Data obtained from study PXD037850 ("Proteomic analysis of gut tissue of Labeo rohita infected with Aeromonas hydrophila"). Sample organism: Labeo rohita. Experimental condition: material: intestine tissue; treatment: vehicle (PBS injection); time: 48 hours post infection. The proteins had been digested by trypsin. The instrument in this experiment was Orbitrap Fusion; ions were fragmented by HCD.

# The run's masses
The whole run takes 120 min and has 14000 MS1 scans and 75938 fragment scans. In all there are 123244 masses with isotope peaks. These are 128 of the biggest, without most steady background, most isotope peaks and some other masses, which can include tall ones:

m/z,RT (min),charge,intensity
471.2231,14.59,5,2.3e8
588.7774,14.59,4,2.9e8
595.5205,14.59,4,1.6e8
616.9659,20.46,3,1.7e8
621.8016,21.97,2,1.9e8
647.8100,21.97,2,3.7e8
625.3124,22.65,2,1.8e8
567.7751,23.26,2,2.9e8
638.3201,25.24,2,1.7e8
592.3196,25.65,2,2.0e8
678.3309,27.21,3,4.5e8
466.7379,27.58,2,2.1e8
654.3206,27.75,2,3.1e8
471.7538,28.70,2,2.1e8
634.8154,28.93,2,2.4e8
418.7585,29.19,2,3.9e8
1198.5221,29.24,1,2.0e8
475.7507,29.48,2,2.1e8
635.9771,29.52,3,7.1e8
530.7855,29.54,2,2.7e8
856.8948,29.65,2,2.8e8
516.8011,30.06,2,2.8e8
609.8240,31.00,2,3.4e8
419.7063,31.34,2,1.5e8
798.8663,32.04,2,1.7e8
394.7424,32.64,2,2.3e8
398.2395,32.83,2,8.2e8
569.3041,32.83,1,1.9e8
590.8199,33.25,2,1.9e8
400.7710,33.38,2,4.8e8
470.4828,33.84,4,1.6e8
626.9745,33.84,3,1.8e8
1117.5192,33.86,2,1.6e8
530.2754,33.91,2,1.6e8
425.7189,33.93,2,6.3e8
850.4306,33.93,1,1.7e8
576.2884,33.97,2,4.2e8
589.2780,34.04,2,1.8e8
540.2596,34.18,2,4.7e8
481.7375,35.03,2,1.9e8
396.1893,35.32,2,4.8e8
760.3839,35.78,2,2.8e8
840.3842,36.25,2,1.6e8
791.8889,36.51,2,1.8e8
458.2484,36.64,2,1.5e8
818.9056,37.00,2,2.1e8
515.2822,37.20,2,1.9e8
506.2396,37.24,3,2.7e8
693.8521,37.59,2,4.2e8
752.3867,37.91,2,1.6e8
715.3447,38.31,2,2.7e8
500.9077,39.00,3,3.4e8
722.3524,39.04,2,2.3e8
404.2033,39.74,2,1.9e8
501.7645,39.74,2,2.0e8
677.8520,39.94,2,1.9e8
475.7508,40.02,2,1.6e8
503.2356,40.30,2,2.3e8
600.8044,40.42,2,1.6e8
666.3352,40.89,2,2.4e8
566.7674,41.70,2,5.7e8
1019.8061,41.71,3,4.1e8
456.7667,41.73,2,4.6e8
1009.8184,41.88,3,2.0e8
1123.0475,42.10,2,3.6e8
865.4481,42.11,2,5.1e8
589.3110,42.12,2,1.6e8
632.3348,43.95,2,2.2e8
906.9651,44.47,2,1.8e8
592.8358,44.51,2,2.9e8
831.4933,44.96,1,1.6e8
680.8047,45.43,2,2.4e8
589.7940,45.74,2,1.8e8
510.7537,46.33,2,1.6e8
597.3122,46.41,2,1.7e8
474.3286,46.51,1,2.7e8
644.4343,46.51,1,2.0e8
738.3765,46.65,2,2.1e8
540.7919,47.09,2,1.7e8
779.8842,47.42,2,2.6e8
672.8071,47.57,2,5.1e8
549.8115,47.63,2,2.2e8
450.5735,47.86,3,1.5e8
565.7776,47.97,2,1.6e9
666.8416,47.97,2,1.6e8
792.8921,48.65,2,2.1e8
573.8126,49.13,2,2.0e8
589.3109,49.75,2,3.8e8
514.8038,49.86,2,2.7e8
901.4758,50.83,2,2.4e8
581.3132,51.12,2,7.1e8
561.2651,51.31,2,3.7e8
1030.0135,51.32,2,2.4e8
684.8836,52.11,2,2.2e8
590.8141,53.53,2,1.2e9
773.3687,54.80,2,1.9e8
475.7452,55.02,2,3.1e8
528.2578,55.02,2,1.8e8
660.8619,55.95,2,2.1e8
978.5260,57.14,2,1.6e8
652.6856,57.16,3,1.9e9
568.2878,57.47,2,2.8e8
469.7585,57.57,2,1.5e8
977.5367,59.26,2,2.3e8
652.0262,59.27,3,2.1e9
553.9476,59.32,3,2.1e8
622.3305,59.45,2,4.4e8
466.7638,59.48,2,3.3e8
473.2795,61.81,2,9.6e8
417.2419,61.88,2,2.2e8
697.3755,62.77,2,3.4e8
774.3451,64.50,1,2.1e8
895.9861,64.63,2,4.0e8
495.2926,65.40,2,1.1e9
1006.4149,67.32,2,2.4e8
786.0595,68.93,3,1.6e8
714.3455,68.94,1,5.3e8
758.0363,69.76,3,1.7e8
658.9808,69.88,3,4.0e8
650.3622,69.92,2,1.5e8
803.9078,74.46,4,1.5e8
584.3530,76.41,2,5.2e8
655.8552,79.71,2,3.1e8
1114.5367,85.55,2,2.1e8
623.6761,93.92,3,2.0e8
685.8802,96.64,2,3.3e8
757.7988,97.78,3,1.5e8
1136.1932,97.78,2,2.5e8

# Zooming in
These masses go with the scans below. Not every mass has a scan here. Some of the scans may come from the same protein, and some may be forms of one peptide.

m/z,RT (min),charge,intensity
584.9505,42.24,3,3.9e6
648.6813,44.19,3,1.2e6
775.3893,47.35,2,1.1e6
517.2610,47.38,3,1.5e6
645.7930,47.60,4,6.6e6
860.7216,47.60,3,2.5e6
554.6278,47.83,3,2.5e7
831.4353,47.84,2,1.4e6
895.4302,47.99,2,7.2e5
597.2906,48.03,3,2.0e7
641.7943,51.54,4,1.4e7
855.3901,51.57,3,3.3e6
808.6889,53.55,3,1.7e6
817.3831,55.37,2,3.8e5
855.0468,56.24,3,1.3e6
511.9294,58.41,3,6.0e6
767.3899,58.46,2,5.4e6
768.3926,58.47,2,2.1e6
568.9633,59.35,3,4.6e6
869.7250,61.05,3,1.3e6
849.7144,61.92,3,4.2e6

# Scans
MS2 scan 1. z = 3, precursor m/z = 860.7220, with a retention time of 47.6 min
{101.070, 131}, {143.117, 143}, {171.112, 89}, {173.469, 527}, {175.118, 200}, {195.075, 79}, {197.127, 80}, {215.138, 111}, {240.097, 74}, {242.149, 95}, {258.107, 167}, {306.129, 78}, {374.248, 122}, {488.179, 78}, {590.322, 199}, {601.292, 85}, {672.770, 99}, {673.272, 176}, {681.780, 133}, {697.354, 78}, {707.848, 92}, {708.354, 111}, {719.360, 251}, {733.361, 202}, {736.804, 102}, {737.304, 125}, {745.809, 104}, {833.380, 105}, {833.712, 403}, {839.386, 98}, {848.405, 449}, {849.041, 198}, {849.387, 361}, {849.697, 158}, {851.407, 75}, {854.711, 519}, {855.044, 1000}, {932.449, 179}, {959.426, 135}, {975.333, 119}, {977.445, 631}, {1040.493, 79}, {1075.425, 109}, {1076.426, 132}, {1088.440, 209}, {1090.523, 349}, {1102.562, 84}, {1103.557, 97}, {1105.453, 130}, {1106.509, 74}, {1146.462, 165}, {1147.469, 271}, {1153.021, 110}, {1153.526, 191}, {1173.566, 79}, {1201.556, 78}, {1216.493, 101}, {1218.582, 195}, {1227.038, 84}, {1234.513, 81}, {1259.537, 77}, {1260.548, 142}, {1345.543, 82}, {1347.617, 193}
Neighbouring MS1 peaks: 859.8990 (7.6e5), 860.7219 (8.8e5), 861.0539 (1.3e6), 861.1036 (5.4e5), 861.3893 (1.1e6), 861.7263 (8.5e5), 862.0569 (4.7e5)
Sequences that fit:
  QM(ox)EDDRNSLQEQLEEESEAKR (confidence 99%)
Explained peaks: a(1) = 101.070; y(1) = 175.118; int(QE-H2O) = 240.097; int(LQ) = 242.149; int(QE) = 258.107; y(3) = 374.248; b(8)-NH3++ = 488.179; y(5) = 590.322; y(10)-NH3++ = 601.292; b(11)-H2O++ = 672.770; b(11)-NH3++ = 673.272; b(11)++ = 681.780; y(6) = 719.360; b(12)-H2O++ = 736.804; b(12)-NH3++ = 737.304; b(12)++ = 745.809; prec-CH4SO+++ = 839.386; y(7) = 848.405; prec-H2O+++ = 854.711; prec-NH3+++ = 855.044; y(8)-H2O = 959.426; b(8)-NH3 = 975.333; y(8) = 977.445; b(9)-NH3 = 1088.440; y(9) = 1090.523; b(9) = 1105.453; y(19)++ = 1153.021; y(19)++ isotope = 1153.526; y(10)-NH3 = 1201.556; b(10)-NH3 = 1216.493; y(10) = 1218.582; b(11)-NH3 = 1345.543; y(11) = 1347.617

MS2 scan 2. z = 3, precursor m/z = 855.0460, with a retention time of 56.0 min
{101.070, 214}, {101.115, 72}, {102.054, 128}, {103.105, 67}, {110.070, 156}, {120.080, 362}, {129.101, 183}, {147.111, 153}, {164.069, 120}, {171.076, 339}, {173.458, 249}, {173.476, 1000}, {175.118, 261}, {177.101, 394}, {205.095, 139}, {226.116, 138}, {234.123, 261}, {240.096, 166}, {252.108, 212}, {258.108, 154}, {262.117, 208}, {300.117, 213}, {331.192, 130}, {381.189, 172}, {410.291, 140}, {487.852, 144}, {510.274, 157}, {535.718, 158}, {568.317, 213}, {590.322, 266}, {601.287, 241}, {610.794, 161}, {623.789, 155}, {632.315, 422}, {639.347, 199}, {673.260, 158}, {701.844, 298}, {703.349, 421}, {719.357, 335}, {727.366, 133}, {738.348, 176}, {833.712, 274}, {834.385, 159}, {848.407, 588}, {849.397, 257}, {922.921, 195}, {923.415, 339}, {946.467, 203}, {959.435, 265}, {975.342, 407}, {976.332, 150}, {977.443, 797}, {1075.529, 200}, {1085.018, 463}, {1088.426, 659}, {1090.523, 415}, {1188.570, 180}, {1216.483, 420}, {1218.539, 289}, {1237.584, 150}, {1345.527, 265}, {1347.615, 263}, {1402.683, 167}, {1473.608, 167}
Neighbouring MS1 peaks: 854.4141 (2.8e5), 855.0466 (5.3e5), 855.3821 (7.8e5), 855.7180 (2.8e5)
Compared with scan 1, this peptide measures about 17.03 Da lighter. Shared peaks include scan 1's y(1), y(5), y(6), y(7), y(8), y(9) and y(11). Moved by the same mass, divided by the ion's charge: scan 1's b(9) to 1088.426, b(11)++ to 673.260.
Sequences that fit:
  (pyro)-QM(ox)EDDRNSLQEQLEEESEAKR (confidence 99%)
Explained peaks: imm Q = 101.070; imm E = 102.054; y(1) = 175.118; b(9)-H2O++ = 535.718; y(5) = 590.322; y(10)-NH3++ = 601.287; b(11)++ = 673.260; y(6) = 719.357; y(12)++ = 738.348; prec-CH4SO+++ = 833.712; y(7) = 848.407; y(8)-H2O = 959.435; b(8) = 975.342; y(8) = 977.443; b(9) = 1088.426; y(9) = 1090.523; b(10) = 1216.483; b(11) = 1345.527; y(11) = 1347.615

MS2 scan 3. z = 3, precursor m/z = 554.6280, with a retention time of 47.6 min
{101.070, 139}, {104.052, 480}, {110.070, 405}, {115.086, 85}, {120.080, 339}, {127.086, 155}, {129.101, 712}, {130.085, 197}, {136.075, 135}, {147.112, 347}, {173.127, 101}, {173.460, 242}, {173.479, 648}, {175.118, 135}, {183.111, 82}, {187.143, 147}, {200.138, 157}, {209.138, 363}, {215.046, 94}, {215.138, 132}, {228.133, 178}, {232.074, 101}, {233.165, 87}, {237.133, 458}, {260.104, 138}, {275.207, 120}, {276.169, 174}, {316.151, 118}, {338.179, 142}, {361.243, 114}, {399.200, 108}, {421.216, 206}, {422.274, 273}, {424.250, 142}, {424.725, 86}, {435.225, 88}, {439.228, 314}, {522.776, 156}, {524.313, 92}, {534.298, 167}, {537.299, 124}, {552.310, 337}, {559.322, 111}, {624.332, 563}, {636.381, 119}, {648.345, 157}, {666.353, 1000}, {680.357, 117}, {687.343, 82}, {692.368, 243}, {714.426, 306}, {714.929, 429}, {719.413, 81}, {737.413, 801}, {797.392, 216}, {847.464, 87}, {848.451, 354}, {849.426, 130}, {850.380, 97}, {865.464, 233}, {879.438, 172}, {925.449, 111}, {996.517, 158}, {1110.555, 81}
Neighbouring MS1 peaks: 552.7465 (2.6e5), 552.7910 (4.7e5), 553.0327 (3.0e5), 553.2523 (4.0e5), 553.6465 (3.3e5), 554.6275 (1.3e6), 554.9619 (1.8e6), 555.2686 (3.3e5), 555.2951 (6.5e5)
Sequences that fit:
  HVTTLNMQLSDFKK (confidence 99%)
Explained peaks: imm Q = 101.070; imm M = 104.052; imm H = 110.070; imm F = 120.080; y(1)-H2O = 129.101; y(1)-NH3 = 130.085; y(1) = 147.112; int(TL-CO) = 187.143; int(LN-CO) = 200.138; a(2) = 209.138; int(TL) = 215.138; int(LN) = 228.133; b(2) = 237.133; int(MQ) = 260.104; y(2) = 275.207; int(FK) = 276.169; int(LSD) = 316.151; b(3) = 338.179; b(7)++ = 399.200; b(4)-H2O = 421.216; y(3) = 422.274; y(7)-NH3++ = 424.725; b(4) = 439.228; a(5) = 524.313; b(5)-H2O = 534.298; y(4) = 537.299; b(5) = 552.310; y(5) = 624.332; b(6)-H2O = 648.345; b(6) = 666.353; y(6) = 737.413; b(7) = 797.392; y(7)-H2O = 847.464; y(7)-NH3 = 848.451; y(7) = 865.464; b(8) = 925.449; y(8) = 996.517; y(9) = 1110.555

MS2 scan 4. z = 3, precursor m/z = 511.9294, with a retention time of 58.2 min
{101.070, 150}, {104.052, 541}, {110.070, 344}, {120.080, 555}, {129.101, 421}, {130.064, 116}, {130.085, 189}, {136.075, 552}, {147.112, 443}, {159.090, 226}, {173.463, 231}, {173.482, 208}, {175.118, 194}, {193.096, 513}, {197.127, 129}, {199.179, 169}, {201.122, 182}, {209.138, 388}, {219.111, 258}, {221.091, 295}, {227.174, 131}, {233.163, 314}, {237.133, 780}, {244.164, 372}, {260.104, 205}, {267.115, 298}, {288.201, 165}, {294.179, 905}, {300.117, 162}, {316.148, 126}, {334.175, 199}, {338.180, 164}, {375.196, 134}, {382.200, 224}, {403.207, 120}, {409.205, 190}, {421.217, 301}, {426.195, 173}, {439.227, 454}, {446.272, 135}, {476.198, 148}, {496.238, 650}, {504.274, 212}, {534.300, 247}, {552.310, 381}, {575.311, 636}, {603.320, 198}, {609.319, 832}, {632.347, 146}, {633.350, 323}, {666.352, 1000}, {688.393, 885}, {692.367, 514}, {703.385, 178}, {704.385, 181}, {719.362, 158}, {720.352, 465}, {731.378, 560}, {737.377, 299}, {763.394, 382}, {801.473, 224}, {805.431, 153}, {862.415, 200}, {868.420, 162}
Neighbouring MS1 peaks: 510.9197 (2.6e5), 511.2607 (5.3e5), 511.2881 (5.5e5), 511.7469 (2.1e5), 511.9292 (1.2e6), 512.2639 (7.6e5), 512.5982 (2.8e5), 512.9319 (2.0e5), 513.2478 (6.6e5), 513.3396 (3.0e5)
Against scan 3, the neutral mass is about 128.10 Da lighter. The peaks in common include that scan's b(2), b(3), b(4), b(5), b(6) and y(1). Moved by the same mass: that scan's y(3) to 294.179 (y(2) here), y(4) to 409.205 (y(3) here), y(5) to 496.238 (y(4) here), y(6) to 609.319 (y(5) here), y(7) to 737.377 (y(6) here).
Sequences that fit:
  HVTTLNMQLSDFK (confidence 99%)
Explained peaks: imm Q = 101.070; imm M = 104.052; imm H = 110.070; imm F = 120.080; y(1)-H2O = 129.101; y(1)-NH3 = 130.085; y(1) = 147.112; int(VT) = 201.122; a(2) = 209.138; b(2) = 237.133; int(MQ) = 260.104; y(2) = 294.179; int(LSD) = 316.148; b(3) = 338.180; y(3) = 409.205; b(4)-H2O = 421.217; y(7)-NH3++ = 426.195; b(4) = 439.227; y(4) = 496.238; b(5)-H2O = 534.300; b(5) = 552.310; y(5) = 609.319; b(6) = 666.352; y(6)-H2O = 719.362; y(6)-NH3 = 720.352; y(6) = 737.377; y(7) = 868.420

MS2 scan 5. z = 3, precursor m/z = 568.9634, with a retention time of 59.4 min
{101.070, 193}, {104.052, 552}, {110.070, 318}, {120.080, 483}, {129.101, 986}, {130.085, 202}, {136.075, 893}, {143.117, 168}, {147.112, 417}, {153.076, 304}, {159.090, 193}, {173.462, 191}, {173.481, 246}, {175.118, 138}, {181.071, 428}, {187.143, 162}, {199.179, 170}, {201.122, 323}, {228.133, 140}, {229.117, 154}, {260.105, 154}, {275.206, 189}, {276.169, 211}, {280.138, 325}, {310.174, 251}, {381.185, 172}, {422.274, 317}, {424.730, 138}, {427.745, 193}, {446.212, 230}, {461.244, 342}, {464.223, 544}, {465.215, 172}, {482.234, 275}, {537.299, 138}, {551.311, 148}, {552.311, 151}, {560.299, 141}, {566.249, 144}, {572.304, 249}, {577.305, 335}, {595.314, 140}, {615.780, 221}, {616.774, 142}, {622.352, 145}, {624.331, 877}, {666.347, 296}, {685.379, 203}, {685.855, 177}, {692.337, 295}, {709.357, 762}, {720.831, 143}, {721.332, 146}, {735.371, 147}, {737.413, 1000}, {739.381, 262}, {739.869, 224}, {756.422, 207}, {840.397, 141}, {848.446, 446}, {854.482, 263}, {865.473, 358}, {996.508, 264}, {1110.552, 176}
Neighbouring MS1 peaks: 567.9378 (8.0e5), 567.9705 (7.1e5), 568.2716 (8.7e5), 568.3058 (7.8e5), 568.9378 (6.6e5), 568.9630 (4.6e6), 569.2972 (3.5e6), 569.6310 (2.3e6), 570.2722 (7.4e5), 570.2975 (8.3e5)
Compared with scan 3, the neutral mass is about 43.01 Da heavier. Recurring here: that scan's y(2), y(3), y(4), y(5), y(6), y(7), y(8) and y(9). Shifted by that mass: scan 3's b(2) to 280.138, b(3) to 381.185, b(4) to 482.234, b(5) to 595.314, b(6) to 709.357.
Sequences that fit:
  (carb)-HVTTLNMQLSDFKK (confidence 90%)
Explained peaks: imm Q = 101.070; imm M = 104.052; imm H = 110.070; imm F = 120.080; y(1)-H2O = 129.101; y(1)-NH3 = 130.085; y(1) = 147.112; a(1) = 153.076; b(1) = 181.071; int(VT) = 201.122; int(LN) = 228.133; int(MQ) = 260.105; y(2) = 275.206; int(FK) = 276.169; b(2) = 280.138; b(3) = 381.185; y(3) = 422.274; y(7)-NH3++ = 424.730; b(4)-H2O = 464.223; b(4) = 482.234; y(4) = 537.299; b(5)-H2O = 577.305; b(5) = 595.314; y(5) = 624.331; b(6)-NH3 = 692.337; b(6) = 709.357; y(6) = 737.413; b(7) = 840.397; y(7)-NH3 = 848.446; y(7) = 865.473; y(8) = 996.508; y(9) = 1110.552

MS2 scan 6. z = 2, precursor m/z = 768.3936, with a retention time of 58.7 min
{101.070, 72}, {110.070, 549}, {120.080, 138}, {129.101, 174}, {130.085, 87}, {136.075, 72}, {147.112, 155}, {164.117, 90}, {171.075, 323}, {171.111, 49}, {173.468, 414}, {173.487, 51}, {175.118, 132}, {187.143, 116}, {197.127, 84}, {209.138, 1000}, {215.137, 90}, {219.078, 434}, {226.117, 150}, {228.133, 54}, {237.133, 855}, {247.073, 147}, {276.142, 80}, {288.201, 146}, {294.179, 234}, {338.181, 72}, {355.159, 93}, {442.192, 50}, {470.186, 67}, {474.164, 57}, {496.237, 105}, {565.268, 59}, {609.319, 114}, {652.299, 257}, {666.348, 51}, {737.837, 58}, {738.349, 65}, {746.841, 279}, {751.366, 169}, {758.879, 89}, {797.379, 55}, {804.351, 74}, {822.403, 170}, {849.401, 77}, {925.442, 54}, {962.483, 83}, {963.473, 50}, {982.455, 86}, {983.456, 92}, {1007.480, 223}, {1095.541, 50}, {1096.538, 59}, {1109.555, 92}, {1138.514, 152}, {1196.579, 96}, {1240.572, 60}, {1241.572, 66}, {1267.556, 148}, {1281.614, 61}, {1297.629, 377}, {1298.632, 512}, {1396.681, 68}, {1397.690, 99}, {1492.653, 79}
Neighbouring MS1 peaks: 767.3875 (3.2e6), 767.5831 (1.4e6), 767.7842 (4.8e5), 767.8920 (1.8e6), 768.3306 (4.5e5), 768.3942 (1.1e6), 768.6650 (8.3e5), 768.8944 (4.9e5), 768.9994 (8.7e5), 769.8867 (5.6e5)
Sequences that fit:
  HVTTLNMQLSDFK isolated at M+2 (confidence 99%)
Explained peaks: imm Q = 101.070; imm H = 110.070; imm F = 120.080; y(1)-H2O = 129.101; y(1)-NH3 = 130.085; y(1) = 147.112; int(TL-CO) = 187.143; int(TL-H2O) = 197.127; a(2) = 209.138; int(TL) = 215.137; int(LN) = 228.133; b(2) = 237.133; y(2) = 294.179; b(3) = 338.181; y(4) = 496.237; y(5) = 609.319; b(6) = 666.348; prec-NH3++ = 758.879; b(7) = 797.379; b(8) = 925.442; y(8) = 982.455; y(8) isotope = 983.456; y(9) = 1095.541; y(9) isotope = 1096.538; y(10) = 1196.579; b(11) = 1240.572; b(11) isotope = 1241.572; y(11) = 1297.629; y(11) isotope = 1298.632; y(12) = 1396.681; y(12) isotope = 1397.690

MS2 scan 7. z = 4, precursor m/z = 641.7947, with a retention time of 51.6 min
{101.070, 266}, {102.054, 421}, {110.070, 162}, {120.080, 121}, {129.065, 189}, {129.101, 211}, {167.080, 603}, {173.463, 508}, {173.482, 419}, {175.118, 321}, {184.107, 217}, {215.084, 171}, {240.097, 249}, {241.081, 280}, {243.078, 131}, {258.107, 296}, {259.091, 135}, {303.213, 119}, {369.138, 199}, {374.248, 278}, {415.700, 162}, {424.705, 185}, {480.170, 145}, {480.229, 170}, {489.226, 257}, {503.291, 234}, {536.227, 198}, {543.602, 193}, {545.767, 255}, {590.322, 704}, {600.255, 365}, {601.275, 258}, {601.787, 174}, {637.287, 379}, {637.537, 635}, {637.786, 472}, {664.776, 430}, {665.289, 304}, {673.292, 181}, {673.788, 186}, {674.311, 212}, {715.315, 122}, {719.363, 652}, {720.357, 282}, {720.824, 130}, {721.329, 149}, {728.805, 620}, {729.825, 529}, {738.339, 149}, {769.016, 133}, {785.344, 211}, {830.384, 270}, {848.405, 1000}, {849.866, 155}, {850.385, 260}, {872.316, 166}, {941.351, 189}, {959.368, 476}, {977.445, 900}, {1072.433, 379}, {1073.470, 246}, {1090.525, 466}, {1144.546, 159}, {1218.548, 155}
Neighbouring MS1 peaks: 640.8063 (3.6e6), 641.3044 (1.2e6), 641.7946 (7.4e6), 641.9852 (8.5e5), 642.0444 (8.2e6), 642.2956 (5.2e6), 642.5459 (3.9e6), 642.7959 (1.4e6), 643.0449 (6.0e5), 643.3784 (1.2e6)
Against scan 1, the neutral mass is about 15.99 Da lighter. Shared peaks include scan 1's y(1), y(3), y(5), y(6), y(7), y(8) and y(9).
Sequences that fit:
  QMEDDRNSLQEQLEEESEAKR (confidence 99%)
Explained peaks: a(1) = 101.070; imm E = 102.054; y(1) = 175.118; int(QE-H2O) = 240.097; int(EE-H2O) = 241.081; b(2)-NH3 = 243.078; int(QE) = 258.107; int(EE) = 259.091; y(2) = 303.213; y(3) = 374.248; y(7)-H2O++ = 415.700; y(7)++ = 424.705; y(8)++ = 489.226; y(4) = 503.291; b(9)-H2O++ = 536.227; y(9)++ = 545.767; y(5) = 590.322; b(10)-H2O++ = 600.255; prec-H2O++++ = 637.287; prec-NH3++++ = 637.537; prec-NH3++++ isotope = 637.786; b(11)-H2O++ = 664.776; y(11)++ = 674.311; y(6) = 719.363; b(12)-H2O++ = 728.805; y(12)++ = 738.339; y(19)+++ = 769.016; b(13)-H2O++ = 785.344; y(7) = 848.405; b(14)-H2O++ = 849.866; b(7)-NH3 = 872.316; y(8) = 977.445; b(9)-NH3 = 1072.433; y(9) = 1090.525; y(20)++ = 1218.548

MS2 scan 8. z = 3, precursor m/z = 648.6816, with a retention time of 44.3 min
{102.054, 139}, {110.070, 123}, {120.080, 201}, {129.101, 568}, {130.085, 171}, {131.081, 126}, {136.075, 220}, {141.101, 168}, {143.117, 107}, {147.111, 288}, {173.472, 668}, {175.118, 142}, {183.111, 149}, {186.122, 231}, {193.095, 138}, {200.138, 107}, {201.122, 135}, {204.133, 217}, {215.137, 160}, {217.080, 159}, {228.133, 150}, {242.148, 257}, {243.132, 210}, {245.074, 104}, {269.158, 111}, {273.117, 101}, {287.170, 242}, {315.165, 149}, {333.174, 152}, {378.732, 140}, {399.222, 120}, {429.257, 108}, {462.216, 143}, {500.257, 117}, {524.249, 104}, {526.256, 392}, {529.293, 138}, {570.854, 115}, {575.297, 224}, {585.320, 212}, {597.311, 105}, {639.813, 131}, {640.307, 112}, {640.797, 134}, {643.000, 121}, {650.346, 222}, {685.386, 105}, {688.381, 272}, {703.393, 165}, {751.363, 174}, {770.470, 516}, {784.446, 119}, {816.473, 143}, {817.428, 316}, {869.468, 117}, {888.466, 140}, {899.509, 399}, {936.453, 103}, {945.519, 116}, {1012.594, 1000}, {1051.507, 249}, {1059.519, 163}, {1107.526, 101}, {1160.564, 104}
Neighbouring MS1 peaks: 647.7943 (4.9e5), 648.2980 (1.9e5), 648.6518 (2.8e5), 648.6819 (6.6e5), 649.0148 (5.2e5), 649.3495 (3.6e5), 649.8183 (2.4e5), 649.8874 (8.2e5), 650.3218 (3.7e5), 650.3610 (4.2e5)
Sequences that fit:
  (cam)-KKLEEVTGNAELLEEGK (confidence 45%)
  KKLE(cam)EVTGNAELLEEGK (confidence 10%)
  KKLEE(cam)VTGNAELLEEGK (confidence 10%)
  KK(cam)LEEVTGNAELLEEGK (confidence 5%)
Too few site-determining ions to place the modification firmly.
Explained peaks (first sequence): imm E = 102.054; y(1)-H2O = 129.101; y(1)-NH3 = 130.085; y(1) = 147.111; b(1) = 186.122; y(2) = 204.133; int(TGN) = 273.117; y(3)-H2O = 315.165; y(3) = 333.174; y(4) = 462.216; y(5) = 575.297; prec-NH3+++ = 643.000; b(5) = 685.386; y(6) = 688.381; b(6) = 784.446; y(7) = 817.428; y(8) = 888.466; y(10) = 1059.519; y(11) = 1160.564

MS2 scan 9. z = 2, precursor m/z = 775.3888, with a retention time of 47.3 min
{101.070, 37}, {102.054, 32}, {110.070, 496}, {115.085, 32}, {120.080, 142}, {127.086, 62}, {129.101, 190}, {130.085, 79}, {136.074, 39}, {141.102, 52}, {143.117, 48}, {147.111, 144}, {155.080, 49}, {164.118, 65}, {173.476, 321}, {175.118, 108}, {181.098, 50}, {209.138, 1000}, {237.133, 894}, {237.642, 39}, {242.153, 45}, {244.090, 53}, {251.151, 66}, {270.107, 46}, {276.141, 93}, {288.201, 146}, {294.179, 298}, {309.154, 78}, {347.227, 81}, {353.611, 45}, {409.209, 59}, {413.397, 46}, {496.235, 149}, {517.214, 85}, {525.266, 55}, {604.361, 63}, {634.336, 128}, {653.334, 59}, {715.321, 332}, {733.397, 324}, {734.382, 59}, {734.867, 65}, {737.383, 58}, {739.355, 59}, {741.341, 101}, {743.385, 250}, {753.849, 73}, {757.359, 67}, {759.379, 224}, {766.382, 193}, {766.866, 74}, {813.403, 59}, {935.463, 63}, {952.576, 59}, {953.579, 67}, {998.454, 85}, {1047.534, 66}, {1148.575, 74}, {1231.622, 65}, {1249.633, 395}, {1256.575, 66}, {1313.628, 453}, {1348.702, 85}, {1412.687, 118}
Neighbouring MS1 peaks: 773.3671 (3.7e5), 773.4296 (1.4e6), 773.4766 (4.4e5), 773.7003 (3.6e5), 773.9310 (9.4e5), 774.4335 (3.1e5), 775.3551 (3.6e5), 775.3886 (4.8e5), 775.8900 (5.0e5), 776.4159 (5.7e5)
Against scan 4, the neutral mass is about 16.00 Da heavier. The peaks in common include scan 4's b(2), y(1), y(2), y(3), y(4) and y(6).
Sequences that fit:
  HVTTLNM(ox)QLSDFK (confidence 99%)
Explained peaks: imm Q = 101.070; imm H = 110.070; imm F = 120.080; y(1)-H2O = 129.101; y(1)-NH3 = 130.085; y(1) = 147.111; a(2) = 209.138; b(2) = 237.133; y(2) = 294.179; y(3) = 409.209; y(4) = 496.235; y(6) = 737.383; prec-CH4SO++ = 743.385; prec-H2O++ = 766.382; prec-NH3++ = 766.866; b(7) = 813.403; y(8) = 998.454; y(9)-CH4SO = 1047.534; y(11)-CH4SO = 1249.633; b(11) = 1256.575; y(11) = 1313.628; y(12)-CH4SO = 1348.702; y(12) = 1412.687

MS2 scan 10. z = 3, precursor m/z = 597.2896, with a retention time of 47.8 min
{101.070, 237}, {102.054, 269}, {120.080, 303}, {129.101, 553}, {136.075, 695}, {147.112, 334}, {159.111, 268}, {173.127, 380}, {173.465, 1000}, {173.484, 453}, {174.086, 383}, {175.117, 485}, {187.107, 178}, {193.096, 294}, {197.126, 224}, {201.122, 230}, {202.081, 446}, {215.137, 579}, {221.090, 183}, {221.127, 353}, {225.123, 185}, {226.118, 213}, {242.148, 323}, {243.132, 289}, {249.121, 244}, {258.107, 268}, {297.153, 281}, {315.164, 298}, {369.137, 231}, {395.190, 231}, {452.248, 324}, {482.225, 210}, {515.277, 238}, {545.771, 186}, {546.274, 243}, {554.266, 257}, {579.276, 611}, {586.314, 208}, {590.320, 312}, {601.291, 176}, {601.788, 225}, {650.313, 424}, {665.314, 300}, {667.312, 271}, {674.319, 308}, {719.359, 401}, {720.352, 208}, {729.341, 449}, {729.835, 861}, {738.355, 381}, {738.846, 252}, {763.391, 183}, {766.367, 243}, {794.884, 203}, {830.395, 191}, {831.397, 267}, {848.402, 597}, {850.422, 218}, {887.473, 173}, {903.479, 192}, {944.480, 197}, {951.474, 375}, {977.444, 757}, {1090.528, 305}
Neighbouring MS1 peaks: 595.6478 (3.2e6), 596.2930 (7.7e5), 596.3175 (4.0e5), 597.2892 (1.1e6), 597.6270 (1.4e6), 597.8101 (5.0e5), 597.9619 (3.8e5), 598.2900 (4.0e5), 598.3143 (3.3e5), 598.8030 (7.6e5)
Relative to scan 7, the neutral mass is about 774.30 Da lighter. The peaks in common include scan 7's y(5), y(6), y(7), y(8), y(9), y(9)++, y(11)++ and y(12)++.
Sequences that fit:
  NSLQEQLEEESEAKR (confidence 99%)
Explained peaks: imm Q = 101.070; imm E = 102.054; a(2) = 174.086; y(1) = 175.117; b(2) = 202.081; b(3)-H2O = 297.153; b(3) = 315.164; y(9)++ = 545.771; y(9)++ isotope = 546.274; y(5) = 590.320; y(10)-NH3++ = 601.291; y(10)-NH3++ isotope = 601.788; y(11)-H2O++ = 665.314; y(11)++ = 674.319; y(6) = 719.359; y(12)-H2O++ = 729.341; y(12)-NH3++ = 729.835; y(12)++ = 738.355; y(13)++ = 794.884; y(7)-H2O = 830.395; y(7) = 848.402; y(8) = 977.444; y(9) = 1090.528

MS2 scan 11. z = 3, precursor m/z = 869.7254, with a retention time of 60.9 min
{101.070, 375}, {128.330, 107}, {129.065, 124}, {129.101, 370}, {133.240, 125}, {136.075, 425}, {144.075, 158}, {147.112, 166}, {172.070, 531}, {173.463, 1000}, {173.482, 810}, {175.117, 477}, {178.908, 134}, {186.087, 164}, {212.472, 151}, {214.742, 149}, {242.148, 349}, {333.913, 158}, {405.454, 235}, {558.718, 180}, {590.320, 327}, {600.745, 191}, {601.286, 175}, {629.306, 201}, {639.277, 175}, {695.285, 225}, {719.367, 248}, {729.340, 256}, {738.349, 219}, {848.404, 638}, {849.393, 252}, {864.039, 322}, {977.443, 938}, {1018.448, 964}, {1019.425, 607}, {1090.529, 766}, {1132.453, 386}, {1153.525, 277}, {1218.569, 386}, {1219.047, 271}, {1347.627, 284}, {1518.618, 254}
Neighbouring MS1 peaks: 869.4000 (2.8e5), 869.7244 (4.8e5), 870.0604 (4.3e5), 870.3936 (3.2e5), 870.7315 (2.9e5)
Against scan 7, the neutral mass is about 43.00 Da heavier. Shared peaks include that scan's y(1), y(5), y(6), y(7), y(8), y(9) and y(12)++.
Sequences that fit:
  (carb)-QMEDDRNSLQEQLEEESEAKR (confidence 80%)
Explained peaks: imm Q = 101.070; a(1) = 144.075; b(1) = 172.070; y(1) = 175.117; int(LQ) = 242.148; y(5) = 590.320; y(10)-NH3++ = 601.286; b(11)++ = 695.285; y(6) = 719.367; y(12)-H2O++ = 729.340; y(12)++ = 738.349; y(7) = 848.404; prec-NH3+++ = 864.039; y(8) = 977.443; y(9) = 1090.529; b(9) = 1132.453; y(10) = 1218.569; y(11) = 1347.627

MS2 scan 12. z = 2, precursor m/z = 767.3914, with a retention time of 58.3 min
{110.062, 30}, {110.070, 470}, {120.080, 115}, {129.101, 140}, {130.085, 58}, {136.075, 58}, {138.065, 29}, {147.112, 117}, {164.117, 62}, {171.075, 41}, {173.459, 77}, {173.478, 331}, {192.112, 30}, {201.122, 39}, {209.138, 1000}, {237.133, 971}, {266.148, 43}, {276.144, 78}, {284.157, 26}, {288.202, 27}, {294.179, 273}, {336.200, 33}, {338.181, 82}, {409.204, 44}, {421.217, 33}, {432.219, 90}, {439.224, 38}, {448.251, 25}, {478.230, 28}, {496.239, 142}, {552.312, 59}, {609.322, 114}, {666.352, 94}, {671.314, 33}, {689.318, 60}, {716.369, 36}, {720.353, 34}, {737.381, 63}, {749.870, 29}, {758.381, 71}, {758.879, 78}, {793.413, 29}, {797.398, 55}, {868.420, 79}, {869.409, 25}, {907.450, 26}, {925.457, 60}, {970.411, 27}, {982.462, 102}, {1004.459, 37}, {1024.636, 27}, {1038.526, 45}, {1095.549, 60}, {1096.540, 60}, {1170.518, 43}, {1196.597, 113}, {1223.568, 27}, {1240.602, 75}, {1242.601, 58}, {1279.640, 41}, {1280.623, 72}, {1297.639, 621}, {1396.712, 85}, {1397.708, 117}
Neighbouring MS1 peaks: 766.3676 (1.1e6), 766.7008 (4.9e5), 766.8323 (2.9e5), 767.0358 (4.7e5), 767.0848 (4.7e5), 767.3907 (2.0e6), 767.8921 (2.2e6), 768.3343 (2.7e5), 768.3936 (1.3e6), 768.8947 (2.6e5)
The same neutral mass as scan 4, in a different charge state and at about the same time. Recurring here: scan 4's b(6), y(1), y(2), y(3), y(4), y(5), y(6) and y(7).
Sequences that fit:
  HVTTLNMQLSDFK (confidence 99%)
Explained peaks: imm H = 110.070; imm F = 120.080; y(1)-H2O = 129.101; y(1)-NH3 = 130.085; y(1) = 147.112; int(VT) = 201.122; a(2) = 209.138; b(2) = 237.133; y(2) = 294.179; b(3) = 338.181; y(3) = 409.204; b(4)-H2O = 421.217; b(4) = 439.224; y(4)-H2O = 478.230; y(4) = 496.239; b(5) = 552.312; y(5) = 609.322; b(6) = 666.352; y(6)-NH3 = 720.353; y(6) = 737.381; prec-H2O++ = 758.381; prec-NH3++ = 758.879; b(7) = 797.398; y(7) = 868.420; b(8)-H2O = 907.450; b(8) = 925.457; y(8) = 982.462; b(9) = 1038.526; y(9) = 1095.549; y(10) = 1196.597; b(11)-NH3 = 1223.568; b(11) = 1240.602; y(11)-H2O = 1279.640; y(11)-NH3 = 1280.623; y(11) = 1297.639; y(12) = 1396.712; y(12) isotope = 1397.708

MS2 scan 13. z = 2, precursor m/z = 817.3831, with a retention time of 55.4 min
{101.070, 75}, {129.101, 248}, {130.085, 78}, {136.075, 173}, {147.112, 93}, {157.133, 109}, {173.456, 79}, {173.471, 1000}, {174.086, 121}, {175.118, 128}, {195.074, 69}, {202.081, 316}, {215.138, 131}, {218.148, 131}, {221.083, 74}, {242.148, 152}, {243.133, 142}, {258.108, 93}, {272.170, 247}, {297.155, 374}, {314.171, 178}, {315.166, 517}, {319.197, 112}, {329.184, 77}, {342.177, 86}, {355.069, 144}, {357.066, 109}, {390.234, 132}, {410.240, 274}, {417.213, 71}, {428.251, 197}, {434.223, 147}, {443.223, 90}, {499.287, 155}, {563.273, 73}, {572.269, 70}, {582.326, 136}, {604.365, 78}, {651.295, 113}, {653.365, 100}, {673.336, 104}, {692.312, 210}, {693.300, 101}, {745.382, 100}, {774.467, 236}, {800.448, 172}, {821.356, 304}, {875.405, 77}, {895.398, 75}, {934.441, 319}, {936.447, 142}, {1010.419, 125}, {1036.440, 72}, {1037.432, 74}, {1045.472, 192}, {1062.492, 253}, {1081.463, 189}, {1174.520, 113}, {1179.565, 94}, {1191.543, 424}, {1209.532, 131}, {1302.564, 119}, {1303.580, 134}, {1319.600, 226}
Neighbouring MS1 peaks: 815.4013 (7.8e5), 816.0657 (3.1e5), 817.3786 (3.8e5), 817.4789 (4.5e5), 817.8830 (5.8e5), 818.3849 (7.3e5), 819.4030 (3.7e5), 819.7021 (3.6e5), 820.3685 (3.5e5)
Compared with scan 10, this peptide measures about 156.10 Da lighter. The peaks in common include that scan's b(2) and b(3). Shifted by that mass: that scan's y(5) to 434.223 (y(4) here), y(6) to 563.273 (y(5) here), y(7) to 692.312 (y(6) here), y(8) to 821.356 (y(7) here), y(9) to 934.441 (y(8) here).
Sequences that fit:
  NSLQEQLEEESEAK (confidence 99%)
Explained peaks: imm Q = 101.070; y(1)-H2O = 129.101; y(1)-NH3 = 130.085; y(1) = 147.112; a(2) = 174.086; b(2) = 202.081; int(LE-CO) = 215.138; y(2) = 218.148; int(LQ) = 242.148; int(LE) = 243.133; int(QE) = 258.108; b(3)-H2O = 297.155; b(3) = 315.166; y(3)-H2O = 329.184; y(4) = 434.223; b(4) = 443.223; y(5) = 563.273; b(5) = 572.269; y(11)-H2O++ = 651.295; y(6) = 692.312; y(7) = 821.356; y(8) = 934.441; y(9)-NH3 = 1045.472; y(9) = 1062.492; y(10)-NH3 = 1174.520; y(10) = 1191.543; y(11)-NH3 = 1302.564; y(11) = 1319.600

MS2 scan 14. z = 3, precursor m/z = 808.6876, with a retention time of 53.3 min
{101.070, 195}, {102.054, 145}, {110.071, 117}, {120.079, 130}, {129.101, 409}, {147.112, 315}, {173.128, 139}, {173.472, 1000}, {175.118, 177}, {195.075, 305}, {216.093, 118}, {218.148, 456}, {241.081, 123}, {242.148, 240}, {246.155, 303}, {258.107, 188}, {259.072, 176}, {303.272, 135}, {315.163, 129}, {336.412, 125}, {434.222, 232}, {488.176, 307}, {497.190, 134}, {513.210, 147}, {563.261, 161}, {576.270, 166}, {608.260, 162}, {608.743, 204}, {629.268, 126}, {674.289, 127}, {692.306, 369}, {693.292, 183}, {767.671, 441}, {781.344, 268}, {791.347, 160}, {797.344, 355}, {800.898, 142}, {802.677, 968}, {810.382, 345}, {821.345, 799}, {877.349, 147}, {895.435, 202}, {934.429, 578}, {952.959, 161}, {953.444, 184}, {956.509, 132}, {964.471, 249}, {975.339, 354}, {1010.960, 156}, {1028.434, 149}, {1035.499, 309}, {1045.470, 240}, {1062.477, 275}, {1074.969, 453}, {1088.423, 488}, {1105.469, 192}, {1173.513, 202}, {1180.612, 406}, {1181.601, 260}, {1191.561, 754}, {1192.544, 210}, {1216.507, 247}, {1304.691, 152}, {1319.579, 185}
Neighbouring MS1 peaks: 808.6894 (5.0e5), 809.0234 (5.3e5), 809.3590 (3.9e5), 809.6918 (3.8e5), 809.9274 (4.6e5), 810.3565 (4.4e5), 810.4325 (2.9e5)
Compared with scan 1, the neutral mass is about 156.10 Da lighter. Recurring here: scan 1's b(9). Moved by the same mass: scan 1's y(3) to 218.148 (y(2) here), y(5) to 434.222 (y(4) here), y(6) to 563.261 (y(5) here), y(7) to 692.306 (y(6) here), y(8) to 821.345 (y(7) here).
Sequences that fit:
  QM(ox)EDDRNSLQEQLEEESEAK (confidence 99%)
Explained peaks: a(1) = 101.070; imm E = 102.054; y(1)-H2O = 129.101; y(1) = 147.112; y(2) = 218.148; int(LQ) = 242.148; int(QE) = 258.107; b(2)-NH3 = 259.072; int(NSL) = 315.163; y(4) = 434.222; b(8)-NH3++ = 488.176; y(5) = 563.261; b(10)-H2O++ = 608.260; b(10)-NH3++ = 608.743; y(6)-H2O = 674.289; y(6) = 692.306; prec-H2O+++ = 802.677; y(7) = 821.345; y(15)++ = 895.435; y(8) = 934.429; y(16)++ = 952.959; b(8)-NH3 = 975.339; y(9)-NH3 = 1045.470; y(9) = 1062.477; y(18)++ = 1074.969; b(9)-NH3 = 1088.423; b(9) = 1105.469; y(10)-H2O = 1173.513; b(10)-NH3 = 1216.507; y(11) = 1319.579

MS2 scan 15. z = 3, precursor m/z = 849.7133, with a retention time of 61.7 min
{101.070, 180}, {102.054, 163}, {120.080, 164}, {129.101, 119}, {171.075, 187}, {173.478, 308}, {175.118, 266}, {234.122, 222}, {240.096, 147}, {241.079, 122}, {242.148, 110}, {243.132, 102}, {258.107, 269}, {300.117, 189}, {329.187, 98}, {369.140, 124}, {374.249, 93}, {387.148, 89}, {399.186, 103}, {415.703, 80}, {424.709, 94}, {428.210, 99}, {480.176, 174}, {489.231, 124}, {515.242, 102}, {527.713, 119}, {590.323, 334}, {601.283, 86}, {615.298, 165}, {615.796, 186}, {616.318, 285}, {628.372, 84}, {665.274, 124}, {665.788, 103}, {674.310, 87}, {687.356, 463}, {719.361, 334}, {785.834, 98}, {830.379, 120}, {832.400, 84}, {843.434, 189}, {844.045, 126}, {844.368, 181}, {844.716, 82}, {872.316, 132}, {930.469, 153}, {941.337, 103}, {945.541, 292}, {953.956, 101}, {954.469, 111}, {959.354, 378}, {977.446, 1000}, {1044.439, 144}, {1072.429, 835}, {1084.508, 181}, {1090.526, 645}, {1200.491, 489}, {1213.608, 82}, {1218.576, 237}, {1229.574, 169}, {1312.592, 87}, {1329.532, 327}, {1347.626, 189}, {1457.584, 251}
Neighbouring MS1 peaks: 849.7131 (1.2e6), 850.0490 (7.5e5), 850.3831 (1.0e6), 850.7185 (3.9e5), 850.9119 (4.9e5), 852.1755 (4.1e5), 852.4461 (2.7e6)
Compared with scan 2, this peptide measures about 16.00 Da lighter. The peaks in common include that scan's y(1), y(5), y(6), y(8), y(9) and y(11). Shifted by that mass, divided by the ion's charge: that scan's b(8) to 959.354, b(9) to 1072.429, b(10) to 1200.491, b(11) to 1329.532, b(11)++ to 665.274.
Sequences that fit:
  (pyro)-QMEDDRNSLQEQLEEESEAKR (confidence 98%)
Explained peaks: imm Q = 101.070; imm E = 102.054; y(1) = 175.118; int(QE-H2O) = 240.096; int(LQ) = 242.148; int(LE) = 243.132; int(QE) = 258.107; y(3) = 374.249; y(7)-H2O++ = 415.703; y(7)++ = 424.709; b(8)++ = 480.176; y(8)++ = 489.231; b(9)-H2O++ = 527.713; y(5) = 590.323; y(10)-NH3++ = 601.283; b(11)++ = 665.274; y(11)++ = 674.310; y(6) = 719.361; b(13)++ = 785.834; y(7)-H2O = 830.379; prec-NH3+++ = 844.045; b(7) = 872.316; b(8)-H2O = 941.337; b(8) = 959.354; y(8) = 977.446; a(9) = 1044.439; b(9) = 1072.429; y(9) = 1090.526; b(10) = 1200.491; y(10) = 1218.576; b(11) = 1329.532; y(11) = 1347.626; b(12) = 1457.584

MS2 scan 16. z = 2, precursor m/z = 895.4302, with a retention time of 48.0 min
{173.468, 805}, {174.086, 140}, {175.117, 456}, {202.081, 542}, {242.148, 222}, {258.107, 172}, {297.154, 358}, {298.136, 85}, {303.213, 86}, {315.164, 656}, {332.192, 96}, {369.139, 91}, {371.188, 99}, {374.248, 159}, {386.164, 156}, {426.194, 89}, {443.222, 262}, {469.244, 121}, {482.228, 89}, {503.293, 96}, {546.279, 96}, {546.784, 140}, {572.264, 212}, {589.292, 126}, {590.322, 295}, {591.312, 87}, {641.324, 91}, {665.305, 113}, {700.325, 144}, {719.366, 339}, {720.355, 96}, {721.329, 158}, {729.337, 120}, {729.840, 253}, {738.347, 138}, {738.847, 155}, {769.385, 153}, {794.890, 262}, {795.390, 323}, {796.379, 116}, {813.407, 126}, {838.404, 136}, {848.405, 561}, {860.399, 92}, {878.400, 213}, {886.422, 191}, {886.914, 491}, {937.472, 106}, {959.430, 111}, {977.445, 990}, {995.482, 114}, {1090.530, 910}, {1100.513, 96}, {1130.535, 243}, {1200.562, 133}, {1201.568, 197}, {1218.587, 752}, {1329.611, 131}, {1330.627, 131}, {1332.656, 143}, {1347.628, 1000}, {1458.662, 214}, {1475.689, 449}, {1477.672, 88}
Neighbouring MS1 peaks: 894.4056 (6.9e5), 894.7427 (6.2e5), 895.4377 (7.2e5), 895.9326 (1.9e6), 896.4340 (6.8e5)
Same neutral mass as scan 10, at another charge and at about the same time. The peaks in common include that scan's y(1), y(5), y(6), y(7), y(8), y(9), y(12)++ and y(13)++.
Sequences that fit:
  NSLQEQLEEESEAKR (confidence 99%)
Explained peaks: a(2) = 174.086; y(1) = 175.117; b(2) = 202.081; int(LQ) = 242.148; int(QE) = 258.107; b(3)-H2O = 297.154; b(3)-NH3 = 298.136; y(2) = 303.213; b(3) = 315.164; int(LQE) = 371.188; y(3) = 374.248; int(QEQ) = 386.164; b(4)-NH3 = 426.194; b(4) = 443.222; y(4) = 503.293; b(5) = 572.264; y(5) = 590.322; b(6) = 700.325; y(6) = 719.366; y(12)-H2O++ = 729.337; y(12)-NH3++ = 729.840; y(12)++ = 738.347; y(12)++ isotope = 738.847; y(13)++ = 794.890; b(7)-H2O = 795.390; b(7)-NH3 = 796.379; b(7) = 813.407; y(14)++ = 838.404; y(7) = 848.405; prec-H2O++ = 886.422; prec-NH3++ = 886.914; y(8)-H2O = 959.430; y(8) = 977.445; y(9) = 1090.530; y(10)-NH3 = 1201.568; y(10) = 1218.587; y(11)-H2O = 1329.611; y(11) = 1347.628; y(12)-NH3 = 1458.662; y(12) = 1475.689

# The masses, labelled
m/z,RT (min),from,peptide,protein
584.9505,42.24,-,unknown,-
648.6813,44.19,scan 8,(cam)-KKLEEVTGNAELLEEGK (only a guess),"Myosin-11-like isoform X1 (A0A498NNZ3), if the peptide is right"
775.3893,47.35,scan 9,HVTTLNM(ox)QLSDFK,Myosin-11-like isoform X1 (A0A498NNZ3)
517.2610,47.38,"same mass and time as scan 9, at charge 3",HVTTLNM(ox)QLSDFK,Myosin-11-like isoform X1 (A0A498NNZ3)
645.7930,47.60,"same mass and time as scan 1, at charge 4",QM(ox)EDDRNSLQEQLEEESEAKR,Myosin-11-like isoform X1 (A0A498NNZ3)
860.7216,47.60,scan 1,QM(ox)EDDRNSLQEQLEEESEAKR,Myosin-11-like isoform X1 (A0A498NNZ3)
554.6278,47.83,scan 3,HVTTLNMQLSDFKK,Myosin-11-like isoform X1 (A0A498NNZ3)
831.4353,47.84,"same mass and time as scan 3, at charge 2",HVTTLNMQLSDFKK,Myosin-11-like isoform X1 (A0A498NNZ3)
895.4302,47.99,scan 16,NSLQEQLEEESEAKR,Myosin-11-like isoform X1 (A0A498NNZ3)
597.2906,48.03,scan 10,NSLQEQLEEESEAKR,Myosin-11-like isoform X1 (A0A498NNZ3)
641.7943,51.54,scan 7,QMEDDRNSLQEQLEEESEAKR,Myosin-11-like isoform X1 (A0A498NNZ3)
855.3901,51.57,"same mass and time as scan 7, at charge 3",QMEDDRNSLQEQLEEESEAKR,Myosin-11-like isoform X1 (A0A498NNZ3)
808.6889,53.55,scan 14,QM(ox)EDDRNSLQEQLEEESEAK,Myosin-11-like isoform X1 (A0A498NNZ3)
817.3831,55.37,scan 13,NSLQEQLEEESEAK,Myosin-11-like isoform X1 (A0A498NNZ3)
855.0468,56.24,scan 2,(pyro)-QM(ox)EDDRNSLQEQLEEESEAKR,Myosin-11-like isoform X1 (A0A498NNZ3)
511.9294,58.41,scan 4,HVTTLNMQLSDFK,Myosin-11-like isoform X1 (A0A498NNZ3)
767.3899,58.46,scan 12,HVTTLNMQLSDFK,Myosin-11-like isoform X1 (A0A498NNZ3)
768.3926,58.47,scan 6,HVTTLNMQLSDFK isolated at M+2,Myosin-11-like isoform X1 (A0A498NNZ3)
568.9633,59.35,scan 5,(carb)-HVTTLNMQLSDFKK,Myosin-11-like isoform X1 (A0A498NNZ3)
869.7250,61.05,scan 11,(carb)-QMEDDRNSLQEQLEEESEAKR (uncertain),"Myosin-11-like isoform X1 (A0A498NNZ3), if the peptide is right"
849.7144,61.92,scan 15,(pyro)-QMEDDRNSLQEQLEEESEAKR,Myosin-11-like isoform X1 (A0A498NNZ3)

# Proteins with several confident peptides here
- Scans 1, 2, 3, 4, 5, 6, 7, 9, 10, 12, 13, 14, 15 and 16: 6 peptides of Myosin-11-like isoform X1 (ROHU_015601, A0A498NNZ3). These scans cover residues 1216-1236 and 1241-1254 of its 1816 residues. Scans 8 and 11 may belong here too.